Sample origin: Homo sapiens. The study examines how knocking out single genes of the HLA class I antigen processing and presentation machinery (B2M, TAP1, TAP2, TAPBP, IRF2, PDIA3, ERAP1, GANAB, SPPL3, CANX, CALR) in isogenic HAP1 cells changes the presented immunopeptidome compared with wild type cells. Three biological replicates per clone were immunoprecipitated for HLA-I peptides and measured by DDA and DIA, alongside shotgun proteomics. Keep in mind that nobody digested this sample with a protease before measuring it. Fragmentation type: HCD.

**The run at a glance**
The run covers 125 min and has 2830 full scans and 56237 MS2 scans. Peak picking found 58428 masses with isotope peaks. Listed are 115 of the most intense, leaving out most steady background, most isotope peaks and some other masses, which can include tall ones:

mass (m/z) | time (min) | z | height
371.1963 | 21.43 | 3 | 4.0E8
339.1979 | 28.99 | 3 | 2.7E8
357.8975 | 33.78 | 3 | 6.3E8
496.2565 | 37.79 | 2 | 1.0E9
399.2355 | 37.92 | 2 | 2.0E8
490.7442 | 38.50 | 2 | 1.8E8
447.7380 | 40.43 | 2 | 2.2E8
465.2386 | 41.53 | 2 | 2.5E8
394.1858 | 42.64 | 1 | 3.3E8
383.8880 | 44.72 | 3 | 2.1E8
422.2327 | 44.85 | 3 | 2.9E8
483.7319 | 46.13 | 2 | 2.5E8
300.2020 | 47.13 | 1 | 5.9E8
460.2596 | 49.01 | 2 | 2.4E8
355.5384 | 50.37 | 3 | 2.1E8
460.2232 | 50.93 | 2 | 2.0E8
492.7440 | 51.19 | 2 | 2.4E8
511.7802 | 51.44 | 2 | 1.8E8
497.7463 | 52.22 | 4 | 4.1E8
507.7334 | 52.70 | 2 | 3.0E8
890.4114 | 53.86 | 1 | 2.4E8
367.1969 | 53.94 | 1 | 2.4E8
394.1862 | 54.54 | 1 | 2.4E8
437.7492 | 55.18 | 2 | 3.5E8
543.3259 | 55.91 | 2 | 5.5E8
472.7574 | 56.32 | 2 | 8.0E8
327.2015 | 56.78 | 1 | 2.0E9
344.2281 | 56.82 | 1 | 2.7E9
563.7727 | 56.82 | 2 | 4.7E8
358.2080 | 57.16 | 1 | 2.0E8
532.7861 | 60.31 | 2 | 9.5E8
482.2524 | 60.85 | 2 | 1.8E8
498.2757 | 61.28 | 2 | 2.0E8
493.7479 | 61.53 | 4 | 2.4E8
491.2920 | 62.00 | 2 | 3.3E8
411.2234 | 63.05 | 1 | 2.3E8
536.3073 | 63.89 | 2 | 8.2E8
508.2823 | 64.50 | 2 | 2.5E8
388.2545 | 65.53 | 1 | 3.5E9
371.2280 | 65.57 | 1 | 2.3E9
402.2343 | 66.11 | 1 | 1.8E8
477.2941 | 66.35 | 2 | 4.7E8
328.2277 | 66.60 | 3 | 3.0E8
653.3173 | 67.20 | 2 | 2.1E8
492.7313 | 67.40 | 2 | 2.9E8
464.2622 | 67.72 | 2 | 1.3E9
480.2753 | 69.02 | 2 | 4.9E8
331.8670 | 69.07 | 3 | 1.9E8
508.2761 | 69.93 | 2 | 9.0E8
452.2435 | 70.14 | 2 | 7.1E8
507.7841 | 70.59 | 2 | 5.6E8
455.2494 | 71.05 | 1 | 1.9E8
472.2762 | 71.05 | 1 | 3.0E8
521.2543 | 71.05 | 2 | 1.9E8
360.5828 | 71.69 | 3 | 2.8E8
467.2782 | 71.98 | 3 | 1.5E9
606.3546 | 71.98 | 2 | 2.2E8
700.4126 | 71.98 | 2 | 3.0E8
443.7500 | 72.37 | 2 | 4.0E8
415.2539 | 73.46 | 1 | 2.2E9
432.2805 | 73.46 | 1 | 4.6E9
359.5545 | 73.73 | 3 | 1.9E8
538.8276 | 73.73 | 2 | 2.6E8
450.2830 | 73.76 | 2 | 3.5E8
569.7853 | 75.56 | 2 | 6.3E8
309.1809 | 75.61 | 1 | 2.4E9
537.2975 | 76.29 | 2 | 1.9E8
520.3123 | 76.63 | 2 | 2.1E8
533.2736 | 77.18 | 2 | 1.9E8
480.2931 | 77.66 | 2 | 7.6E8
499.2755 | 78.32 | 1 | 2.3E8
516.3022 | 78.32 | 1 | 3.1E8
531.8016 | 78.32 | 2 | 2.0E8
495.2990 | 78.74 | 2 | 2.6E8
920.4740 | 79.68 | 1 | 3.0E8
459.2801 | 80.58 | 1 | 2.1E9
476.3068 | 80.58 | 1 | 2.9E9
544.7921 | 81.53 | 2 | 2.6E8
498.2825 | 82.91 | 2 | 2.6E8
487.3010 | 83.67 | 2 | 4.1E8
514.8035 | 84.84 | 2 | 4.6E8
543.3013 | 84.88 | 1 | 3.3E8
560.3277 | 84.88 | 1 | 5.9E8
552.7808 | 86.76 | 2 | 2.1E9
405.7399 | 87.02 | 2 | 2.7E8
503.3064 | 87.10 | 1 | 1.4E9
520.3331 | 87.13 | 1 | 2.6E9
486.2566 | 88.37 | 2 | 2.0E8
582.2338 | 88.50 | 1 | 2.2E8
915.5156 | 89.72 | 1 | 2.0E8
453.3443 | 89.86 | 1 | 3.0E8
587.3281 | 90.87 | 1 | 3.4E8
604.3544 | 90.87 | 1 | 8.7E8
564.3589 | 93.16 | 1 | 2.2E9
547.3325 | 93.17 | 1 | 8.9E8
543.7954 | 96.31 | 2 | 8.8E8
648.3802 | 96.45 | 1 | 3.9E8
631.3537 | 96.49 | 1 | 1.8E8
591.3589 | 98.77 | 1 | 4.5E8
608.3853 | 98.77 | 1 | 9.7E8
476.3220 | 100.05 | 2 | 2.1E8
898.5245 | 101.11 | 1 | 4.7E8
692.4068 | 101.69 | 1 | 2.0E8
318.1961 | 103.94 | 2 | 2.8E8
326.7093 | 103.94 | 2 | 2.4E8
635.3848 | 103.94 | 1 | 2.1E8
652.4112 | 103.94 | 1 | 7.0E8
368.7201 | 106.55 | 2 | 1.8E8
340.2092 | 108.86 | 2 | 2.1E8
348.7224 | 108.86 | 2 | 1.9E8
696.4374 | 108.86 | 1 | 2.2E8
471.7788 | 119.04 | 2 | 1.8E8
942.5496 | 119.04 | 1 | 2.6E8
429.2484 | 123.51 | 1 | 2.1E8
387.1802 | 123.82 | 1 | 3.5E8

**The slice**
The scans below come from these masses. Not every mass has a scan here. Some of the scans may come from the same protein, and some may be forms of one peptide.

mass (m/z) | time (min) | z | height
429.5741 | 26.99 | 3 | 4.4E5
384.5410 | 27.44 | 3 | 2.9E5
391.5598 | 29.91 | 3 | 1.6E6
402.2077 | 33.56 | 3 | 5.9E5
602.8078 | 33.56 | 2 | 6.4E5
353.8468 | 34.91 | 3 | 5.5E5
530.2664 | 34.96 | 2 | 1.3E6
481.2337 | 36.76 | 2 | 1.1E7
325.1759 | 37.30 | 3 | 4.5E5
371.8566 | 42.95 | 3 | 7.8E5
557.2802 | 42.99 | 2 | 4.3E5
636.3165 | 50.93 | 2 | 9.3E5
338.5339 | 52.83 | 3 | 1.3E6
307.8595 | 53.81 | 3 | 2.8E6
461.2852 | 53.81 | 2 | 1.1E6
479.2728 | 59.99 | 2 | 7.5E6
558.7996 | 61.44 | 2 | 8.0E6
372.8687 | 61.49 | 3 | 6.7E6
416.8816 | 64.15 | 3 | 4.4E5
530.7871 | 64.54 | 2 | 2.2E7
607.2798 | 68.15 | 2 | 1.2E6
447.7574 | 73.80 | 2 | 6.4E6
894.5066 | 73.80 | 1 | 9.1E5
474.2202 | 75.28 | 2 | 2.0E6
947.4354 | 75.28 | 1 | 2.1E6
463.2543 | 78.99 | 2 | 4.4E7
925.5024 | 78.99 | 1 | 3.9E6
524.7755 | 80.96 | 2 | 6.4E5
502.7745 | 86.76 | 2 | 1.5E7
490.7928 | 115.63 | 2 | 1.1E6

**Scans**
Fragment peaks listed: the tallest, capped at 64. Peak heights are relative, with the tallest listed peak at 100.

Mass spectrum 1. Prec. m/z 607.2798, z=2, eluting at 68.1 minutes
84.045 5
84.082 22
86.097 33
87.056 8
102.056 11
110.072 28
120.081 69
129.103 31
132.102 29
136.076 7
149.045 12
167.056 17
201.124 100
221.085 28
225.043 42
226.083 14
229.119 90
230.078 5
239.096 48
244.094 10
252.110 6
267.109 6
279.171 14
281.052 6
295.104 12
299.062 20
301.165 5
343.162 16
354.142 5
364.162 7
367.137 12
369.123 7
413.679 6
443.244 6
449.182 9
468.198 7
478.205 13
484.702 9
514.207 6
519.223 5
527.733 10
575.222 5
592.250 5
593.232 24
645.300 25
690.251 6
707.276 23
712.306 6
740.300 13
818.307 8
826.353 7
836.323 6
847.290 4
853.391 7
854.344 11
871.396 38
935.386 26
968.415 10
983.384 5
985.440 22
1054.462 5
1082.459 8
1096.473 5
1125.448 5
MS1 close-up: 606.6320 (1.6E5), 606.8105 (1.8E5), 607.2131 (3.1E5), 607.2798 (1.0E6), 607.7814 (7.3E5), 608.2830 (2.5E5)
Best hit: VENPEHNDFL, probability 99%
What each peak is:
201.124: a2
229.119: b2
120.081: immonium F
871.396: y7
86.097: immonium L/I
132.102: y1
110.072: immonium H
935.386: b8
645.300: y5
593.232: internal PEHND
985.440: y8
343.162: b3
226.083: internal EN-H2O
279.171: y2
740.300: internal PEHNDF
478.205: internal NPEH
367.137: internal HND
102.056: immonium E
968.415: y8-NH3
244.094: internal EN
1082.459: b9
87.056: immonium N
853.391: y7-H2O
364.162: internal PEH
468.198: b8^2
252.110: internal HN
267.109: internal EH
514.207: internal HNDF
84.045: immonium E-H2O
230.078: internal ND
1096.473: y9-H2O
1054.462: a9

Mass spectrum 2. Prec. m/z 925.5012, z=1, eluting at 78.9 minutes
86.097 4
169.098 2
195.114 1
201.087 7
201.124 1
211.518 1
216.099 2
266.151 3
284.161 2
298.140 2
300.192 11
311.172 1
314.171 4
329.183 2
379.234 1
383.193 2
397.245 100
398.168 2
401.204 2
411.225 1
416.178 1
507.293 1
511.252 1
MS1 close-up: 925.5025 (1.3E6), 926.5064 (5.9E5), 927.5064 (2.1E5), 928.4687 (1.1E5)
Best hit: AEISQPPAL, probability 99%
What each peak is:
397.245: y4
300.192: y3
201.087: b2
314.171: b3
86.097: immonium L/I
266.151: internal PPA
169.098: internal PA
216.099: internal SQ
401.204: b4
383.193: b4-H2O
329.183: internal ISQ
379.234: y4-H2O
511.252: b5-H2O
311.172: internal ISQ-H2O
195.114: internal PP
201.124: internal IS

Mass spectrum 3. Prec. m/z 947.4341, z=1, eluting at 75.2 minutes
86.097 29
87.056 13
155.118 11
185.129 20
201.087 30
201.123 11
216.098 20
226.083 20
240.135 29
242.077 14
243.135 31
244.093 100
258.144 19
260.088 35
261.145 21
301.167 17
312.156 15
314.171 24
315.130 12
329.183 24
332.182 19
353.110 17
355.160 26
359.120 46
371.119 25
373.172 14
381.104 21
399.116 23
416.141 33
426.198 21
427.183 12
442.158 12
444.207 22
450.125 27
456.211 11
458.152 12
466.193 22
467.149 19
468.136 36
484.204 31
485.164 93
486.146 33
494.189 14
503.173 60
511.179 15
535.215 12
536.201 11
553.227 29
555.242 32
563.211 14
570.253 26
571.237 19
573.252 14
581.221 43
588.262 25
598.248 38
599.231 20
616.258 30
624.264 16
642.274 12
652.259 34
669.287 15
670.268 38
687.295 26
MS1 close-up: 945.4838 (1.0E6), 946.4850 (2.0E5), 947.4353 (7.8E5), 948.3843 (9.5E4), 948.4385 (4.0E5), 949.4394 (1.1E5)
Best hit: NEDGSLAEL, probability 99%
What each peak is:
244.093: b2
485.164: b5-H2O
503.173: b5
359.120: b3
670.268: b7-NH3
598.248: b6-H2O
260.088: internal DGS
416.141: b4
486.146: b5-NH3
243.135: y2-H2O
616.258: b6
201.087: internal AE
86.097: immonium L/I
240.135: internal GSL-H2O
687.295: b7
588.262: a6
329.183: internal GSLA
314.171: y3-H2O
399.116: b4-NH3
261.145: y2
216.098: a2
185.129: internal LA
599.231: b6-NH3
258.144: internal GSL
332.182: y3
669.287: b7-H2O
373.172: internal DGSL
242.077: internal DGS-H2O
87.056: a1
201.123: internal SL

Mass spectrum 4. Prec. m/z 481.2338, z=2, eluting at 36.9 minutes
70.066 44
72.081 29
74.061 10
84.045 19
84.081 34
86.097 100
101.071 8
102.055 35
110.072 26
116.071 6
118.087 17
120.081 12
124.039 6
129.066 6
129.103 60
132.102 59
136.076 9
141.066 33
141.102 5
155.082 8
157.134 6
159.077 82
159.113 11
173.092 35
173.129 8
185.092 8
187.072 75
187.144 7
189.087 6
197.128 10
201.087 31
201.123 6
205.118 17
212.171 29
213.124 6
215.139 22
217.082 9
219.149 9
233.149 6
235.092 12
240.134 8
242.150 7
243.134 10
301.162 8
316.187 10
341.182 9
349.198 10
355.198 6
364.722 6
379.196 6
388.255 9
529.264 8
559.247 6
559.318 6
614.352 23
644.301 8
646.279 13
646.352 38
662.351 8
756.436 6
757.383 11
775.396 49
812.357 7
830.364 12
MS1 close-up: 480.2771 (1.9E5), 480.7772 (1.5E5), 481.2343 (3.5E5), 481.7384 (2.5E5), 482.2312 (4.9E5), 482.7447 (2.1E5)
Best hit: GEESRSPSL, probability 99%
What each peak is:
86.097: immonium L/I
159.077: a2
187.072: b2
132.102: y1
775.396: y7
70.066: immonium P
646.352: y6
102.055: immonium E
84.045: immonium E-H2O
646.279: b6
830.364: b8
757.383: y7-H2O
316.187: y3
217.082: internal ES
185.092: internal SP
812.357: b8-H2O
201.123: y2-H2O
189.087: internal ES-CO
379.196: y7-H2O^2
559.247: b5
559.318: y5

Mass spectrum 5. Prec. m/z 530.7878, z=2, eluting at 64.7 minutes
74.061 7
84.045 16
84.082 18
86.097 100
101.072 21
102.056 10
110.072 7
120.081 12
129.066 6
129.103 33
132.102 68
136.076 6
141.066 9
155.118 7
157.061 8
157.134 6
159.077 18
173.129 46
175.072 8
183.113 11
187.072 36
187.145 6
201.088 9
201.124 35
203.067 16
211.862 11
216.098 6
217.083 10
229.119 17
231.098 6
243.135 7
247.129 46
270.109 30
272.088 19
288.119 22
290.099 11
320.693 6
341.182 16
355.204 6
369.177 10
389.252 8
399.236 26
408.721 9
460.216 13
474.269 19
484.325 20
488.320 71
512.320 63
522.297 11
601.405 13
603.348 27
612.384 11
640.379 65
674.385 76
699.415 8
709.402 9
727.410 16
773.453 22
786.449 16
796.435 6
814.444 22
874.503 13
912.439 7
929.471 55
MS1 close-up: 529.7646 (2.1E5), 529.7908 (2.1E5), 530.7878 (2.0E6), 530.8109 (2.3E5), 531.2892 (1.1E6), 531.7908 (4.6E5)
Best hit: RELIQSSDL, probability 98%
What each peak is:
86.097: immonium L/I
132.102: y1
640.379: b5
512.320: b4
929.471: b8
247.129: y2
399.236: b3
814.444: b7
101.072: immonium Q
484.325: a4
272.088: internal SSD-H2O
229.119: y2-H2O
84.045: immonium E-H2O
727.410: b6
786.449: a7
290.099: internal SSD
612.384: a5
102.056: immonium E
709.402: b6-H2O
699.415: a6
912.439: b8-NH3
320.693: b5^2
796.435: b7-H2O
355.204: b6-H2O^2
Looks chimeric with: GETVADVRTL, charge 2, m/z 530.79; its peaks: b2 187.072, b3 288.119, y3 389.252, y4 488.320, y5 603.348, y6 674.385, y7 773.453, y8 874.503

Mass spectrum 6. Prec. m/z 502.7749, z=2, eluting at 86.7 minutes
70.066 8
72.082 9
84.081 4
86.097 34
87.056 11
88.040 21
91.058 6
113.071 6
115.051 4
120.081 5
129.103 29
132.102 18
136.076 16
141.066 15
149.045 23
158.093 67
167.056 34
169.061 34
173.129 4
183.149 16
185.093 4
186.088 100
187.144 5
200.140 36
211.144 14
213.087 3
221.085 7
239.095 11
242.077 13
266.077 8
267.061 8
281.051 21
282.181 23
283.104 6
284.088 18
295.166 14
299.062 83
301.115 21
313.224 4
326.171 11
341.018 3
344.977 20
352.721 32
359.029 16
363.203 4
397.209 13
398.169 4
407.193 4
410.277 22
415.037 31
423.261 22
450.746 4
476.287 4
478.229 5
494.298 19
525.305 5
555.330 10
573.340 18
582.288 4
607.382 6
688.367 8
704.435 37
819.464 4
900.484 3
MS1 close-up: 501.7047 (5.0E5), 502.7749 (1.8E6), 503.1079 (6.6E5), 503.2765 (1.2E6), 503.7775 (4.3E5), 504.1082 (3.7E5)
Best hit: NADPIAKYL, probability 99%
What each peak is:
186.088: b2
158.093: a2
704.435: y6
200.140: internal AK
169.061: b2-NH3
86.097: immonium L/I
352.721: y6^2
282.181: internal PIA
423.261: y3
410.277: internal PIAK
301.115: b3
88.040: immonium D
494.298: y4
573.340: internal PIAKY
132.102: y1
284.088: b3-NH3
183.149: internal PI-CO
136.076: immonium Y
211.144: internal PI
295.166: y2
397.209: internal ADPI
87.056: a1
326.171: internal DPI
70.066: immonium P
607.382: y5
283.104: b3-H2O
819.464: y7
363.203: internal AKY
84.081: immonium K-NH3
313.224: internal IAK
476.287: y4-H2O
185.093: internal DP-CO
398.169: b4
582.288: b6
213.087: internal DP

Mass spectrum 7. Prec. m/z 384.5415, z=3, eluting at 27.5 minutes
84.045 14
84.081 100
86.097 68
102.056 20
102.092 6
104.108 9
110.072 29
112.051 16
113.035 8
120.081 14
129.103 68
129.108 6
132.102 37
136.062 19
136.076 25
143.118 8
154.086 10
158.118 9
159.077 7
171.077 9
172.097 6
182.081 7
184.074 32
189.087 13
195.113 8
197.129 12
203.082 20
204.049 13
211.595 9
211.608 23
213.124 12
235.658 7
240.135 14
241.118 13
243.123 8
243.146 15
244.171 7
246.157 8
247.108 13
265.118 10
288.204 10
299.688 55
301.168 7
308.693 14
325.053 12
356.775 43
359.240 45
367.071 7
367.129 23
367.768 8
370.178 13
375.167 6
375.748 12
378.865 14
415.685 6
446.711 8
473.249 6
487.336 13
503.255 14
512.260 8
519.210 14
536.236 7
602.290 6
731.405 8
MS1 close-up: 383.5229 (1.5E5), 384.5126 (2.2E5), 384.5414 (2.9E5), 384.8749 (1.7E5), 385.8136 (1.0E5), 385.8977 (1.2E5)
Best hit: KEYDEKARL, probability 99%
What each peak is:
84.081: immonium K-NH3
86.097: immonium L/I
299.688: y5-H2O^2
359.240: y3
132.102: y1
136.076: immonium Y
102.056: immonium E
84.045: immonium E-H2O
378.865: parent-NH3^3
308.693: y5^2
240.135: b2-H2O
519.210: b4-NH3
503.255: y8-H2O^2
487.336: y4
241.118: b2-NH3
288.204: y2
731.405: y6
512.260: y8^2
536.236: b4
235.658: y4-NH3^2
244.171: y4^2

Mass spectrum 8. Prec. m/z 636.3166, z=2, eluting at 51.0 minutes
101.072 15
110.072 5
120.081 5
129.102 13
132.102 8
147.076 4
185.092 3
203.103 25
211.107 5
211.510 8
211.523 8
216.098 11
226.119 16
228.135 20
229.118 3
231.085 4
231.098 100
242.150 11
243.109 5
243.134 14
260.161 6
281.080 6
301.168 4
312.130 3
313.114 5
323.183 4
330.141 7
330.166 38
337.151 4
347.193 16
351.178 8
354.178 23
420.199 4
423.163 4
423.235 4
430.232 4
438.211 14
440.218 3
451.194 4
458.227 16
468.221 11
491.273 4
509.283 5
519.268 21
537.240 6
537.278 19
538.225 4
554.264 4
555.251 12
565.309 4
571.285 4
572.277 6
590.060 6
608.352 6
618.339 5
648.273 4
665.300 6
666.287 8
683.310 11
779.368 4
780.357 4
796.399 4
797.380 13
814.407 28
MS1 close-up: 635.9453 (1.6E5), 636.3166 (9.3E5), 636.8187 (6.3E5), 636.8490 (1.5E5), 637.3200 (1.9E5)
Best hit: TEVQPQQNSQL, probability 99%
What each peak is:
231.098: b2
330.166: b3
814.407: y7
203.103: a2
354.178: internal QPQ
228.135: internal VQ
226.119: internal QP
347.193: y3
458.227: b4
101.072: immonium Q
243.134: y2-NH3
797.380: y7-NH3
555.251: internal PQQNS
216.098: internal SQ
683.310: internal PQQNSQ
242.150: y2-H2O
468.221: internal PQQN
132.102: y1
330.141: internal QNS
260.161: y2
243.109: internal QN
211.107: internal EV-H2O
571.285: y5-H2O
430.232: a4
796.399: y7-H2O
312.130: internal QNS-H2O
229.118: internal EV
440.218: b4-H2O

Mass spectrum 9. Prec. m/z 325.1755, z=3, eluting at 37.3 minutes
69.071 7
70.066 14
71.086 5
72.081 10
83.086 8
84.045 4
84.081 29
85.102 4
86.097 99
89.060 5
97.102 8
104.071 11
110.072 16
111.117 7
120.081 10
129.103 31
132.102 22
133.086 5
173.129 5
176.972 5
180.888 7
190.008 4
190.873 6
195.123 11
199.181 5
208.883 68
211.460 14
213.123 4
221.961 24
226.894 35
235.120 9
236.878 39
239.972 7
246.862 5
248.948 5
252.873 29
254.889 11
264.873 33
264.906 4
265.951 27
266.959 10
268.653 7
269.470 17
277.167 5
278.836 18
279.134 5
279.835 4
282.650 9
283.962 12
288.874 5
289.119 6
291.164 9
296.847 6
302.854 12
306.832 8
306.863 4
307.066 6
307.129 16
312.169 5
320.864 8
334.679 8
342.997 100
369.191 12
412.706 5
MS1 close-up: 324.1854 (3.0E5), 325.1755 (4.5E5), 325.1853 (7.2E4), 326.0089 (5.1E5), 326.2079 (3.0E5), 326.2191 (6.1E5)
Best hit: KAFPHSSSL, probability 90%
What each peak is:
86.097: immonium L/I
84.081: immonium K-NH3
132.102: y1
110.072: immonium H
70.066: immonium P
369.191: b7-H2O^2
120.081: immonium F
282.650: b5-NH3^2
291.164: b5^2
334.679: b6^2
412.706: b8-H2O^2

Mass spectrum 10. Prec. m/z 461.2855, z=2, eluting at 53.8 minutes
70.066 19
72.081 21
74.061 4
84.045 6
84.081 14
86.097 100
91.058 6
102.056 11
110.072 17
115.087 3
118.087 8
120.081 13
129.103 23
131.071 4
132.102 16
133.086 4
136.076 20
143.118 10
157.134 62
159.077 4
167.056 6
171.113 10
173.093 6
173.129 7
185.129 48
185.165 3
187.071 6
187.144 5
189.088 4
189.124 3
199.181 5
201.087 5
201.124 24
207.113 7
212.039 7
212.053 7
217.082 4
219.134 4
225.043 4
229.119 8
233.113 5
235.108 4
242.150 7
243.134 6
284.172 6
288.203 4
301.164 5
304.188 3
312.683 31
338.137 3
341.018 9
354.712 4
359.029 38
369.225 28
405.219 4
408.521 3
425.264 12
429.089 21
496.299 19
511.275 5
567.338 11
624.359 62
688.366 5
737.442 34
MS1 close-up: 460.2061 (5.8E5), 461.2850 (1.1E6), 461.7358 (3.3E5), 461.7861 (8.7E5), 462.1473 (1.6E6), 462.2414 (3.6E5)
Best hit: ALLGAAHRL, probability 99%
What each peak is:
86.097: immonium L/I
624.359: y6
157.134: a2
185.129: b2
737.442: y7
312.683: y6^2
369.225: y7^2
496.299: y4
110.072: immonium H
132.102: y1
425.264: y3
567.338: y5
143.118: internal LG-CO
171.113: internal LG
242.150: internal LGA
284.172: y5^2
288.203: y2

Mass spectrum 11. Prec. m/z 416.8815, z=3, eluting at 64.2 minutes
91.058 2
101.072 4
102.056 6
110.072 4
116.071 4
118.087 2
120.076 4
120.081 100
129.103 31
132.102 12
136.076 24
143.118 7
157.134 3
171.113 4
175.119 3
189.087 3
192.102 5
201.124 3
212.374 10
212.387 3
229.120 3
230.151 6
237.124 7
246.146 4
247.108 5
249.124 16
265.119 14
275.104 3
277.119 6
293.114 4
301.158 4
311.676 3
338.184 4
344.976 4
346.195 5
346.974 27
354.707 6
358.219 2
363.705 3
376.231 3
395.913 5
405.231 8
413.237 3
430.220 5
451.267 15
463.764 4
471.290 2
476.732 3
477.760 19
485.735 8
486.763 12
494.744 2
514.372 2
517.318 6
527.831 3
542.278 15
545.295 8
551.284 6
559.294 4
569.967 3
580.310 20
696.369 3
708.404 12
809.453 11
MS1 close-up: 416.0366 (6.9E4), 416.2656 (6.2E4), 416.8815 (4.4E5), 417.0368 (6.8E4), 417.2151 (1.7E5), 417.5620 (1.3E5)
Best hit: FEYTKEYRL, probability 99%
What each peak is:
120.081: immonium F
136.076: immonium Y
580.310: y4
477.760: y7-H2O^2
249.124: a2
542.278: y8-H2O^2
451.267: y3
265.119: internal YT
132.102: y1
708.404: y5
486.763: y7^2
809.453: y6
405.231: y6^2
237.124: internal YT-CO
102.056: immonium E
354.707: y5^2
551.284: y8^2
277.119: b2
230.151: internal TK
247.108: internal YT-H2O
346.195: y5-NH3^2
293.114: internal EY
275.104: internal EY-H2O

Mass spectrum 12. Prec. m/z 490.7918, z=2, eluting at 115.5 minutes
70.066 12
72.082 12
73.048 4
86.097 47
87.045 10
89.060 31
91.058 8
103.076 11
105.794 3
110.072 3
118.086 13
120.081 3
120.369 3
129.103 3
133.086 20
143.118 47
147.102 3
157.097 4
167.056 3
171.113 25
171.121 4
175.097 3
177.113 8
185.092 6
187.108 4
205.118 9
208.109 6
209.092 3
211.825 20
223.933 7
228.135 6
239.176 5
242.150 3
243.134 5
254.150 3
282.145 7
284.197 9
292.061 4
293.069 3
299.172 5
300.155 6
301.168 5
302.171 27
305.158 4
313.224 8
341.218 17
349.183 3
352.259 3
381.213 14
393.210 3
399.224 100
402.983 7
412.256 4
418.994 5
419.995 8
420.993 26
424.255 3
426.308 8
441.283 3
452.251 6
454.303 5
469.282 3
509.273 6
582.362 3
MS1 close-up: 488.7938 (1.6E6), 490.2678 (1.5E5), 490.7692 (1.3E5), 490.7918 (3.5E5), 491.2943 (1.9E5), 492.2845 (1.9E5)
Best hit: GILGIQPPSV, probability 99%
What each peak is:
399.224: y4
86.097: immonium L/I
143.118: a2
302.171: y3
171.113: b2
341.218: b4
381.213: y4-H2O
118.086: y1
70.066: immonium P
72.082: immonium V
284.197: b3
205.118: y2
313.224: a4
426.308: a5
282.145: internal PPS
509.273: y5-H2O
185.092: internal PS
299.172: internal GIQ
454.303: b5
412.256: internal LGIQ
187.108: y2-H2O
157.097: internal PS-CO
582.362: b6
242.150: internal IQ

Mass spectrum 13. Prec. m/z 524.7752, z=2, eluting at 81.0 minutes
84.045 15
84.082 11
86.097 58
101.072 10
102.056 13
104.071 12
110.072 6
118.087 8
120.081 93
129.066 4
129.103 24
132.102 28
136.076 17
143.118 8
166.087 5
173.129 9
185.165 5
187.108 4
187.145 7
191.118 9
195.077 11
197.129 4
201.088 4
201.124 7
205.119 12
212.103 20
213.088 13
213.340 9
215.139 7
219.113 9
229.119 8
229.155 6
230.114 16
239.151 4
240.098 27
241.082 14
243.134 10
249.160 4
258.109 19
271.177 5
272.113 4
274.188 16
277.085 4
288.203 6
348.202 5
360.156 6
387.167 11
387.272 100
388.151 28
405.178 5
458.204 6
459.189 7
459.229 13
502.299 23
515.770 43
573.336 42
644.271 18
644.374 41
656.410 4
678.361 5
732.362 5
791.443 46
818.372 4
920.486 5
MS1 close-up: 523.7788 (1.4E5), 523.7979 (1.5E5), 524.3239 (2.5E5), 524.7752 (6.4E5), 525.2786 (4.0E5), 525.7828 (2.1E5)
Best hit: QEFAADVRL, probability 99%
What each peak is:
387.272: y3
120.081: immonium F
86.097: immonium L/I
791.443: y7
515.770: parent-H2O^2
573.336: y5
644.374: y6
132.102: y1
388.151: b3-NH3
240.098: b2-H2O
502.299: y4
258.109: b2
644.271: b6-H2O
230.114: a2
84.045: immonium E-H2O
241.082: b2-NH3
459.229: b8^2
102.056: immonium E
387.167: b3-H2O
101.072: a1
191.118: internal FA-CO
219.113: internal FA
459.189: b4-NH3
458.204: b4-H2O
288.203: y2
405.178: b3
271.177: y2-NH3
920.486: y8

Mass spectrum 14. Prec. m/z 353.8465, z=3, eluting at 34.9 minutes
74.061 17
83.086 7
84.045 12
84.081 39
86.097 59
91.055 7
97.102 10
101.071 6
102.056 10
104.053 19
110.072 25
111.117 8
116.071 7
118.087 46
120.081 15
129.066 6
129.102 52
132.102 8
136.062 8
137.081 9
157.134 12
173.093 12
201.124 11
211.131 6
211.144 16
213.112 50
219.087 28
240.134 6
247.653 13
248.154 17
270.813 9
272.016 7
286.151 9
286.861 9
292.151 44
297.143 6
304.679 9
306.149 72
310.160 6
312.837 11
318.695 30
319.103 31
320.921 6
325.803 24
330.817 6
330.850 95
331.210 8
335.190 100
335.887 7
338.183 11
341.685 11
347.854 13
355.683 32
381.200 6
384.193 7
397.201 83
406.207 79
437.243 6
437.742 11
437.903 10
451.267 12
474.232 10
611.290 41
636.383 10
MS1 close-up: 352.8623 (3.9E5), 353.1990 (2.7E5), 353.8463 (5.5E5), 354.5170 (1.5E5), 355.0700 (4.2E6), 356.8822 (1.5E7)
Best hit: RETSHVTMV, probability 99%
What each peak is:
397.201: b7-H2O^2
406.207: b7^2
306.149: b5^2
118.087: y1
611.290: b5
355.683: b6^2
110.072: immonium H
104.053: immonium M
74.061: immonium T
84.045: immonium E-H2O
338.183: internal HVT
102.056: immonium E
474.232: b4
286.151: b2
297.143: b5-H2O^2

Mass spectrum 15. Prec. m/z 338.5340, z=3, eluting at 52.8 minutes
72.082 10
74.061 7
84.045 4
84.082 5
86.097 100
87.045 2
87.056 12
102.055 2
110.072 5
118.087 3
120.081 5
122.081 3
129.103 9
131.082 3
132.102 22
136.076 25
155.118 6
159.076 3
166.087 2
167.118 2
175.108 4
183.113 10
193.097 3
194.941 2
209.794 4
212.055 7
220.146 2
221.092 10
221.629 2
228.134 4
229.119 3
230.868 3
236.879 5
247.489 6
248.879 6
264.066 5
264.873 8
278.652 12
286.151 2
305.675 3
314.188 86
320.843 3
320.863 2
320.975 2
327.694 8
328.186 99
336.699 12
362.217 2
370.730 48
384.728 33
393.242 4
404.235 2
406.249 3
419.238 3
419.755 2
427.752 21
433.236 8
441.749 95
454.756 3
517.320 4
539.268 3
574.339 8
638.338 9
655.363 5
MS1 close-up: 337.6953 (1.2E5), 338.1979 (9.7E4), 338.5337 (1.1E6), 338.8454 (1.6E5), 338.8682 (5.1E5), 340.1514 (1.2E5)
Best hit: RERGGVINL, probability 99%
What each peak is:
86.097: immonium L/I
328.186: b6^2
441.749: b8^2
384.728: b7^2
132.102: y1
278.652: b5^2
87.056: immonium N
72.082: immonium V
638.338: b6-NH3
433.236: b8-NH3^2
655.363: b6
84.045: immonium E-H2O
228.134: y2-H2O
539.268: b5-NH3
229.119: y2-NH3
102.055: immonium E
221.629: b3^2
286.151: b2

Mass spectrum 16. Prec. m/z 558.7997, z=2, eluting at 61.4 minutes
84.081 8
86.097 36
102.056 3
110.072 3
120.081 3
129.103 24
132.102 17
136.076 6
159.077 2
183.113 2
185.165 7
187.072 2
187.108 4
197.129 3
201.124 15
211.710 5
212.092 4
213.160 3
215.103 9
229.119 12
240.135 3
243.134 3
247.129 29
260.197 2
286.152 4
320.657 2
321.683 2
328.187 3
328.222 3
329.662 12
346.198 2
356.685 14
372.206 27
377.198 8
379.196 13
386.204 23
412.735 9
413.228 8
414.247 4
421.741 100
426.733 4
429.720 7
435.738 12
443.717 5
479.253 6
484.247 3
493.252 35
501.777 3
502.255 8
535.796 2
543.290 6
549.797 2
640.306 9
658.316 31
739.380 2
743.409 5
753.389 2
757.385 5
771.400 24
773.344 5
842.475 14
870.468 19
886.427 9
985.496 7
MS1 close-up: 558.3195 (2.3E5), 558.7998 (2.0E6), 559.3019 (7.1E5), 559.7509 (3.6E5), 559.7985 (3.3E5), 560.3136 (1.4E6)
Best hit: REKEDLVDL, probability 99%
What each peak is:
86.097: immonium L/I
493.252: b8^2
658.316: b5
247.129: y2
771.400: b6
386.204: b6^2
870.468: b7
132.102: y1
842.475: a7
435.738: b7^2
329.662: b5^2
229.119: y2-H2O
215.103: internal VD
640.306: b5-H2O
377.198: b6-H2O^2
84.081: immonium K-NH3
985.496: b8
185.165: internal LV-CO
543.290: b4
743.409: a6
187.108: internal VD-CO
414.247: b3
426.733: b7-H2O^2
286.152: b2
213.160: internal LV
484.247: b8-H2O^2
102.056: immonium E
328.187: y3-H2O
753.389: b6-H2O
320.657: b5-H2O^2
549.797: parent-H2O^2
346.198: y3

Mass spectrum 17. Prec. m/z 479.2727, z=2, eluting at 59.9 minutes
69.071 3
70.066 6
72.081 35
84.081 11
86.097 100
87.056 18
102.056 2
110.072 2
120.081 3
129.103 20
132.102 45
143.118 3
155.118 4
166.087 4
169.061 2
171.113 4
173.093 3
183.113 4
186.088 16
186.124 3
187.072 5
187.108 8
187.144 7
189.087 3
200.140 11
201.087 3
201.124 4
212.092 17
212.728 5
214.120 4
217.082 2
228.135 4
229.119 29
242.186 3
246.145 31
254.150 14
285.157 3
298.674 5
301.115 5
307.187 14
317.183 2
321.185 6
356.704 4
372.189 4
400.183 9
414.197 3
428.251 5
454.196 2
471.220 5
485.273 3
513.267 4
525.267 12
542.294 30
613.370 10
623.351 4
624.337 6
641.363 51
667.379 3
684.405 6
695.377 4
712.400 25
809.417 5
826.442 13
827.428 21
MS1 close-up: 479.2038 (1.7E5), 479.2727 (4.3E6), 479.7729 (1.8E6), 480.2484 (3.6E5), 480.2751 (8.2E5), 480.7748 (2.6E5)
Best hit: KLGENVANI, probability 99%
What each peak is:
86.097: immonium L/I
641.363: b6
132.102: y1
72.081: immonium V
246.145: y2
542.294: b5
229.119: y2-NH3
712.400: b7
87.056: immonium N
186.088: internal AN
826.442: b8
525.267: b5-NH3
84.081: immonium K-NH3
613.370: a6
400.183: internal GENV
684.405: a7
321.185: b6^2
624.337: b6-NH3
428.251: b4
187.072: internal GE
809.417: b8-NH3
301.115: internal GEN
513.267: y5-NH3
228.135: y2-H2O
214.120: internal NV
695.377: b7-NH3
171.113: internal LG
623.351: b6-H2O
356.704: b7^2
143.118: internal LG-CO
242.186: b2
414.197: internal LGEN
186.124: internal NV-CO
285.157: internal NVA
317.183: y3
169.061: internal GE-H2O
102.056: immonium E

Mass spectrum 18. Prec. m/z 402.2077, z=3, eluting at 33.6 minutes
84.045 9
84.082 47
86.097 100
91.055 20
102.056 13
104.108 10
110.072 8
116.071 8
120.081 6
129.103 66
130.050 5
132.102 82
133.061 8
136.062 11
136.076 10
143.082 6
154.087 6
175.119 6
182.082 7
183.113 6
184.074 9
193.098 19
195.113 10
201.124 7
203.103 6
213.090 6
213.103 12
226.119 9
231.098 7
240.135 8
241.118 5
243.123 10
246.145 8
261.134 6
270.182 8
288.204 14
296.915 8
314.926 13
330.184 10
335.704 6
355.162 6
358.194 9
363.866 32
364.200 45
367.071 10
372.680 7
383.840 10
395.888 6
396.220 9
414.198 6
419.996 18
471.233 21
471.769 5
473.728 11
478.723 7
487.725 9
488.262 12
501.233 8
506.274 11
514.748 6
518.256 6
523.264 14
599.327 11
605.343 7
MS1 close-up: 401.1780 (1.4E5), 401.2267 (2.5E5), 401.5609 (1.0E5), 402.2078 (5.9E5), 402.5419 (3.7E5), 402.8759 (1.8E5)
Best hit: KENEKDTEVL, probability 90%
What each peak is:
86.097: immonium L/I
132.102: y1
84.082: immonium K-NH3
102.056: immonium E
84.045: immonium E-H2O
487.725: b8^2
240.135: b2-H2O
501.233: b4
372.680: b6^2
478.723: b8-H2O^2
355.162: b3-NH3
414.198: b7-H2O^2
241.118: b2-NH3

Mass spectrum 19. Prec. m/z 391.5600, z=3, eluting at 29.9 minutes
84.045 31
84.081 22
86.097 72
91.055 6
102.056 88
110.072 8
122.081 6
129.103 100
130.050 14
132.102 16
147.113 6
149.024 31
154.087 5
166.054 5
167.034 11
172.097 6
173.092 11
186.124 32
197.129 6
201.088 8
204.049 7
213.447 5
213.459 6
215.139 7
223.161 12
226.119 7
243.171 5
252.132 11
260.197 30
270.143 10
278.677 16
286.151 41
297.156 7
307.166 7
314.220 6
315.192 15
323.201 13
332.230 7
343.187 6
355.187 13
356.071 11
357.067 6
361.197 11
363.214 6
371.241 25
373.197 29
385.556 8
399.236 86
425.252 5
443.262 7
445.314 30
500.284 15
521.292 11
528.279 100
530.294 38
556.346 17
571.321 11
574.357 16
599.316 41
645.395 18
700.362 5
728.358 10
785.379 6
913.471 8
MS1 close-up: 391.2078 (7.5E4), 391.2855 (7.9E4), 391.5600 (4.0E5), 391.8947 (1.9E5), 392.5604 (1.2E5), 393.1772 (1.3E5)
Best hit: RELEAEGKKL, probability 99%
What each peak is:
528.279: b4
102.056: immonium E
399.236: b3
86.097: immonium L/I
599.316: b5
286.151: b2
186.124: internal GK
84.045: immonium E-H2O
445.314: y4
260.197: y2
371.241: a3
84.081: immonium K-NH3
645.395: y6
556.346: y5-H2O
132.102: y1
278.677: y5-H2O^2
574.357: y5
500.284: a4
323.201: y6^2
223.161: y4^2
571.321: a5
521.292: b9^2
173.092: internal EA-CO
728.358: b6
201.088: internal EA
913.471: b8
385.556: parent-H2O^3
443.262: internal EGKK
785.379: b7
314.220: internal GKK
243.171: y2-NH3
700.362: a6

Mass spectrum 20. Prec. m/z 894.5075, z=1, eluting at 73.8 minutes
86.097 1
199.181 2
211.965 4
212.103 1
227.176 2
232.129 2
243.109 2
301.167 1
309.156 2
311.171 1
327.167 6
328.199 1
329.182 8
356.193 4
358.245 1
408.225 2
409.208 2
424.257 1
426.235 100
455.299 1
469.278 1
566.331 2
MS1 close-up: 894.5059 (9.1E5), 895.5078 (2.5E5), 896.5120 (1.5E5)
Best hit: ILGGQPPNV, probability 98%
What each peak is:
426.235: y4
329.182: y3
356.193: internal LGGQ
309.156: internal PPN
243.109: internal GGQ
227.176: b2
199.181: a2
409.208: y4-NH3
566.331: b6
232.129: y2
408.225: y4-H2O
469.278: b5
212.103: internal PN
86.097: immonium L/I
311.171: y3-H2O

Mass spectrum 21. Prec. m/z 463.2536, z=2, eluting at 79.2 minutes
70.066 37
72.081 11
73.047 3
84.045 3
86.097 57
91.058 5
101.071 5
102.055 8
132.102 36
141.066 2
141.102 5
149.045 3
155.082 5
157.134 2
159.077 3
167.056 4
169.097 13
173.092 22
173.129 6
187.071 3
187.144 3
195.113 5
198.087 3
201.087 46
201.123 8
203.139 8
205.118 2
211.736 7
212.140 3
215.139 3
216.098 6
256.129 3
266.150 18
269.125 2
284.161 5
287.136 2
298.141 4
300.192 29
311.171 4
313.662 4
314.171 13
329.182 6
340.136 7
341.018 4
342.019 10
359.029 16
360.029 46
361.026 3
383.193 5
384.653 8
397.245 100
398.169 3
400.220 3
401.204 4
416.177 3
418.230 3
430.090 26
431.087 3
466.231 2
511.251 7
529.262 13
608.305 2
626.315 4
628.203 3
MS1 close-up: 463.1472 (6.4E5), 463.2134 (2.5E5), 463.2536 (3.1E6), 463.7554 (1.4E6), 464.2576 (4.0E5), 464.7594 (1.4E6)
The same neutral mass as scan 2, in a different charge state and at about the same time. Recurring here: that scan's b2, b3, b4, y3 and y4.
Best hit: AEISQPPAL, probability 99%
What each peak is:
397.245: y4
86.097: immonium L/I
201.087: b2
70.066: immonium P
132.102: y1
300.192: y3
173.092: a2
266.150: internal PPA
314.171: b3
529.262: b5
169.097: internal PA
201.123: internal IS
203.139: y2
102.055: immonium E
511.251: b5-H2O
216.098: internal SQ
173.129: internal IS-CO
329.182: internal ISQ
141.102: internal PA-CO
101.071: immonium Q
383.193: b4-H2O
195.113: internal PP
401.204: b4
626.315: b6
311.171: internal ISQ-H2O
84.045: immonium E-H2O
198.087: internal SQ-H2O
608.305: b6-H2O

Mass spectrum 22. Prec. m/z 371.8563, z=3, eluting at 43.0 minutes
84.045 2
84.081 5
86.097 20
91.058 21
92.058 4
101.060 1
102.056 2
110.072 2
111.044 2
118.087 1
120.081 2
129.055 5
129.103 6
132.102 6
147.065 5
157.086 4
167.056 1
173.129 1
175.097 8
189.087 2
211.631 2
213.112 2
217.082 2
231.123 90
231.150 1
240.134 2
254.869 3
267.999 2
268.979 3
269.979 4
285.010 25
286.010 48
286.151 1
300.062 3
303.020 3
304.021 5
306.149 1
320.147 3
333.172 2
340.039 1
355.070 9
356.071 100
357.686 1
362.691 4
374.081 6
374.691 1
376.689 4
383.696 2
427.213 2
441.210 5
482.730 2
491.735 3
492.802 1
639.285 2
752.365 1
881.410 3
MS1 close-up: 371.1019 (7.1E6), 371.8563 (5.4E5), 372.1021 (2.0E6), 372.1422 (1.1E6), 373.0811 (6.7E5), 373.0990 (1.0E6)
Best hit: SEHRELETL, probability 90%
What each peak is:
86.097: immonium L/I
132.102: y1
441.210: b7^2
376.689: b6^2
320.147: b5^2
881.410: b7
491.735: b8^2
102.056: immonium E
84.045: immonium E-H2O
189.087: a2
110.072: immonium H
639.285: b5
482.730: b8-H2O^2
217.082: b2
752.365: b6

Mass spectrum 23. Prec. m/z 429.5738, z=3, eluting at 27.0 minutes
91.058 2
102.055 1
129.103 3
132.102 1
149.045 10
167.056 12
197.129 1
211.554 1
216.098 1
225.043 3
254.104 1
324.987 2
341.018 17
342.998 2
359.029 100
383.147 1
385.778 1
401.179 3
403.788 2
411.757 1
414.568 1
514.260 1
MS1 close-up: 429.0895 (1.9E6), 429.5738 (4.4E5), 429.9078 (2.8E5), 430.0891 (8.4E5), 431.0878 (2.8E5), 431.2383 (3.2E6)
Best hit: REDLEKKQQL, probability 90%
What each peak is:
401.179: b3
514.260: b4
132.102: y1
102.055: immonium E

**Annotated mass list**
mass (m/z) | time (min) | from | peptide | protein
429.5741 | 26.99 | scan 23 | REDLEKKQQL | SMC3
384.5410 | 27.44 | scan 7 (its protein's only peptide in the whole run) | KEYDEKARL | TUT4 (rests on one peptide)
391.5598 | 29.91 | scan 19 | RELEAEGKKL | MACO1
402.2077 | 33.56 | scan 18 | KENEKDTEVL | MACO1
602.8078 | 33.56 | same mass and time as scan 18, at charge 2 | KENEKDTEVL | MACO1
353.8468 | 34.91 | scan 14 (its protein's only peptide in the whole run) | RETSHVTMV | MAEA (rests on one peptide)
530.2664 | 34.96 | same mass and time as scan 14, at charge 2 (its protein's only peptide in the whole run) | RETSHVTMV | MAEA (rests on one peptide)
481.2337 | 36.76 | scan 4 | GEESRSPSL | MORC4
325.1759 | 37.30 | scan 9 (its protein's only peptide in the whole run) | KAFPHSSSL | ZNF440 (rests on one peptide)
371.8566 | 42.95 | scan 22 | SEHRELETL | CNTROB
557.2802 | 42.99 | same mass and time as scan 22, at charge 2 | SEHRELETL | CNTROB
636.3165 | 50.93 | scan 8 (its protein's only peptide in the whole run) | TEVQPQQNSQL | STRN (rests on one peptide)
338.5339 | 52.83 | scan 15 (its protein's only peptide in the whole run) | RERGGVINL | TRMT6 (rests on one peptide)
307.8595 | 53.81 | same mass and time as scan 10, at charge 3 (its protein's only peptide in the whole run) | ALLGAAHRL | ILVBL (rests on one peptide)
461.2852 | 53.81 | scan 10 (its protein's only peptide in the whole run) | ALLGAAHRL | ILVBL (rests on one peptide)
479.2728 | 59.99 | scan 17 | KLGENVANI | FBXO7
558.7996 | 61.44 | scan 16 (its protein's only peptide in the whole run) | REKEDLVDL | RNF34 (rests on one peptide)
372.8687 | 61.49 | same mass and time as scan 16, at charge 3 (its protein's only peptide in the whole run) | REKEDLVDL | RNF34 (rests on one peptide)
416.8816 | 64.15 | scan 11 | FEYTKEYRL | MORC4
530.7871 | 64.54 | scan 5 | RELIQSSDL | SLFN11
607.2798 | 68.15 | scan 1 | VENPEHNDFL | SEPTIN2
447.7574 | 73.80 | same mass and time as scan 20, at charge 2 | ILGGQPPNV | SCAF8
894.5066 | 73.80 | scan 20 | ILGGQPPNV | SCAF8
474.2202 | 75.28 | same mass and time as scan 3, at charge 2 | NEDGSLAEL | POLE
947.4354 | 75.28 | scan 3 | NEDGSLAEL | POLE
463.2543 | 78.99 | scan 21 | AEISQPPAL | TCF25
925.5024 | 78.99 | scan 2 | AEISQPPAL | TCF25
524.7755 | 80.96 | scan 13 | QEFAADVRL | BRD2
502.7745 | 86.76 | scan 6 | NADPIAKYL | SLFN11
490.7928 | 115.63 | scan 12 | GILGIQPPSV | SCAF8

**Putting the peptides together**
- Scans 4 and 11: 2 peptides of MORC family CW-type zinc finger protein 4 (MORC4, Q8TE76). These scans cover residues 379-387 and 540-548 of its 937 residues.
- Scans 5 and 6: 2 peptides of Schlafen family member 11 (SLFN11, Q7Z7L1). These scans cover residues 82-90 and 733-741 of its 901 residues.
- Scans 12 and 20: 2 peptides of SR-related and CTD-associated factor 8 (SCAF8, Q9UPN6). These scans cover residues 798-806 and 853-862 of its 1271 residues.
- Scans 18 and 19: 2 peptides of Macoilin (MACO1, Q8N5G2). These scans cover residues 511-520 and 545-554 of its 664 residues.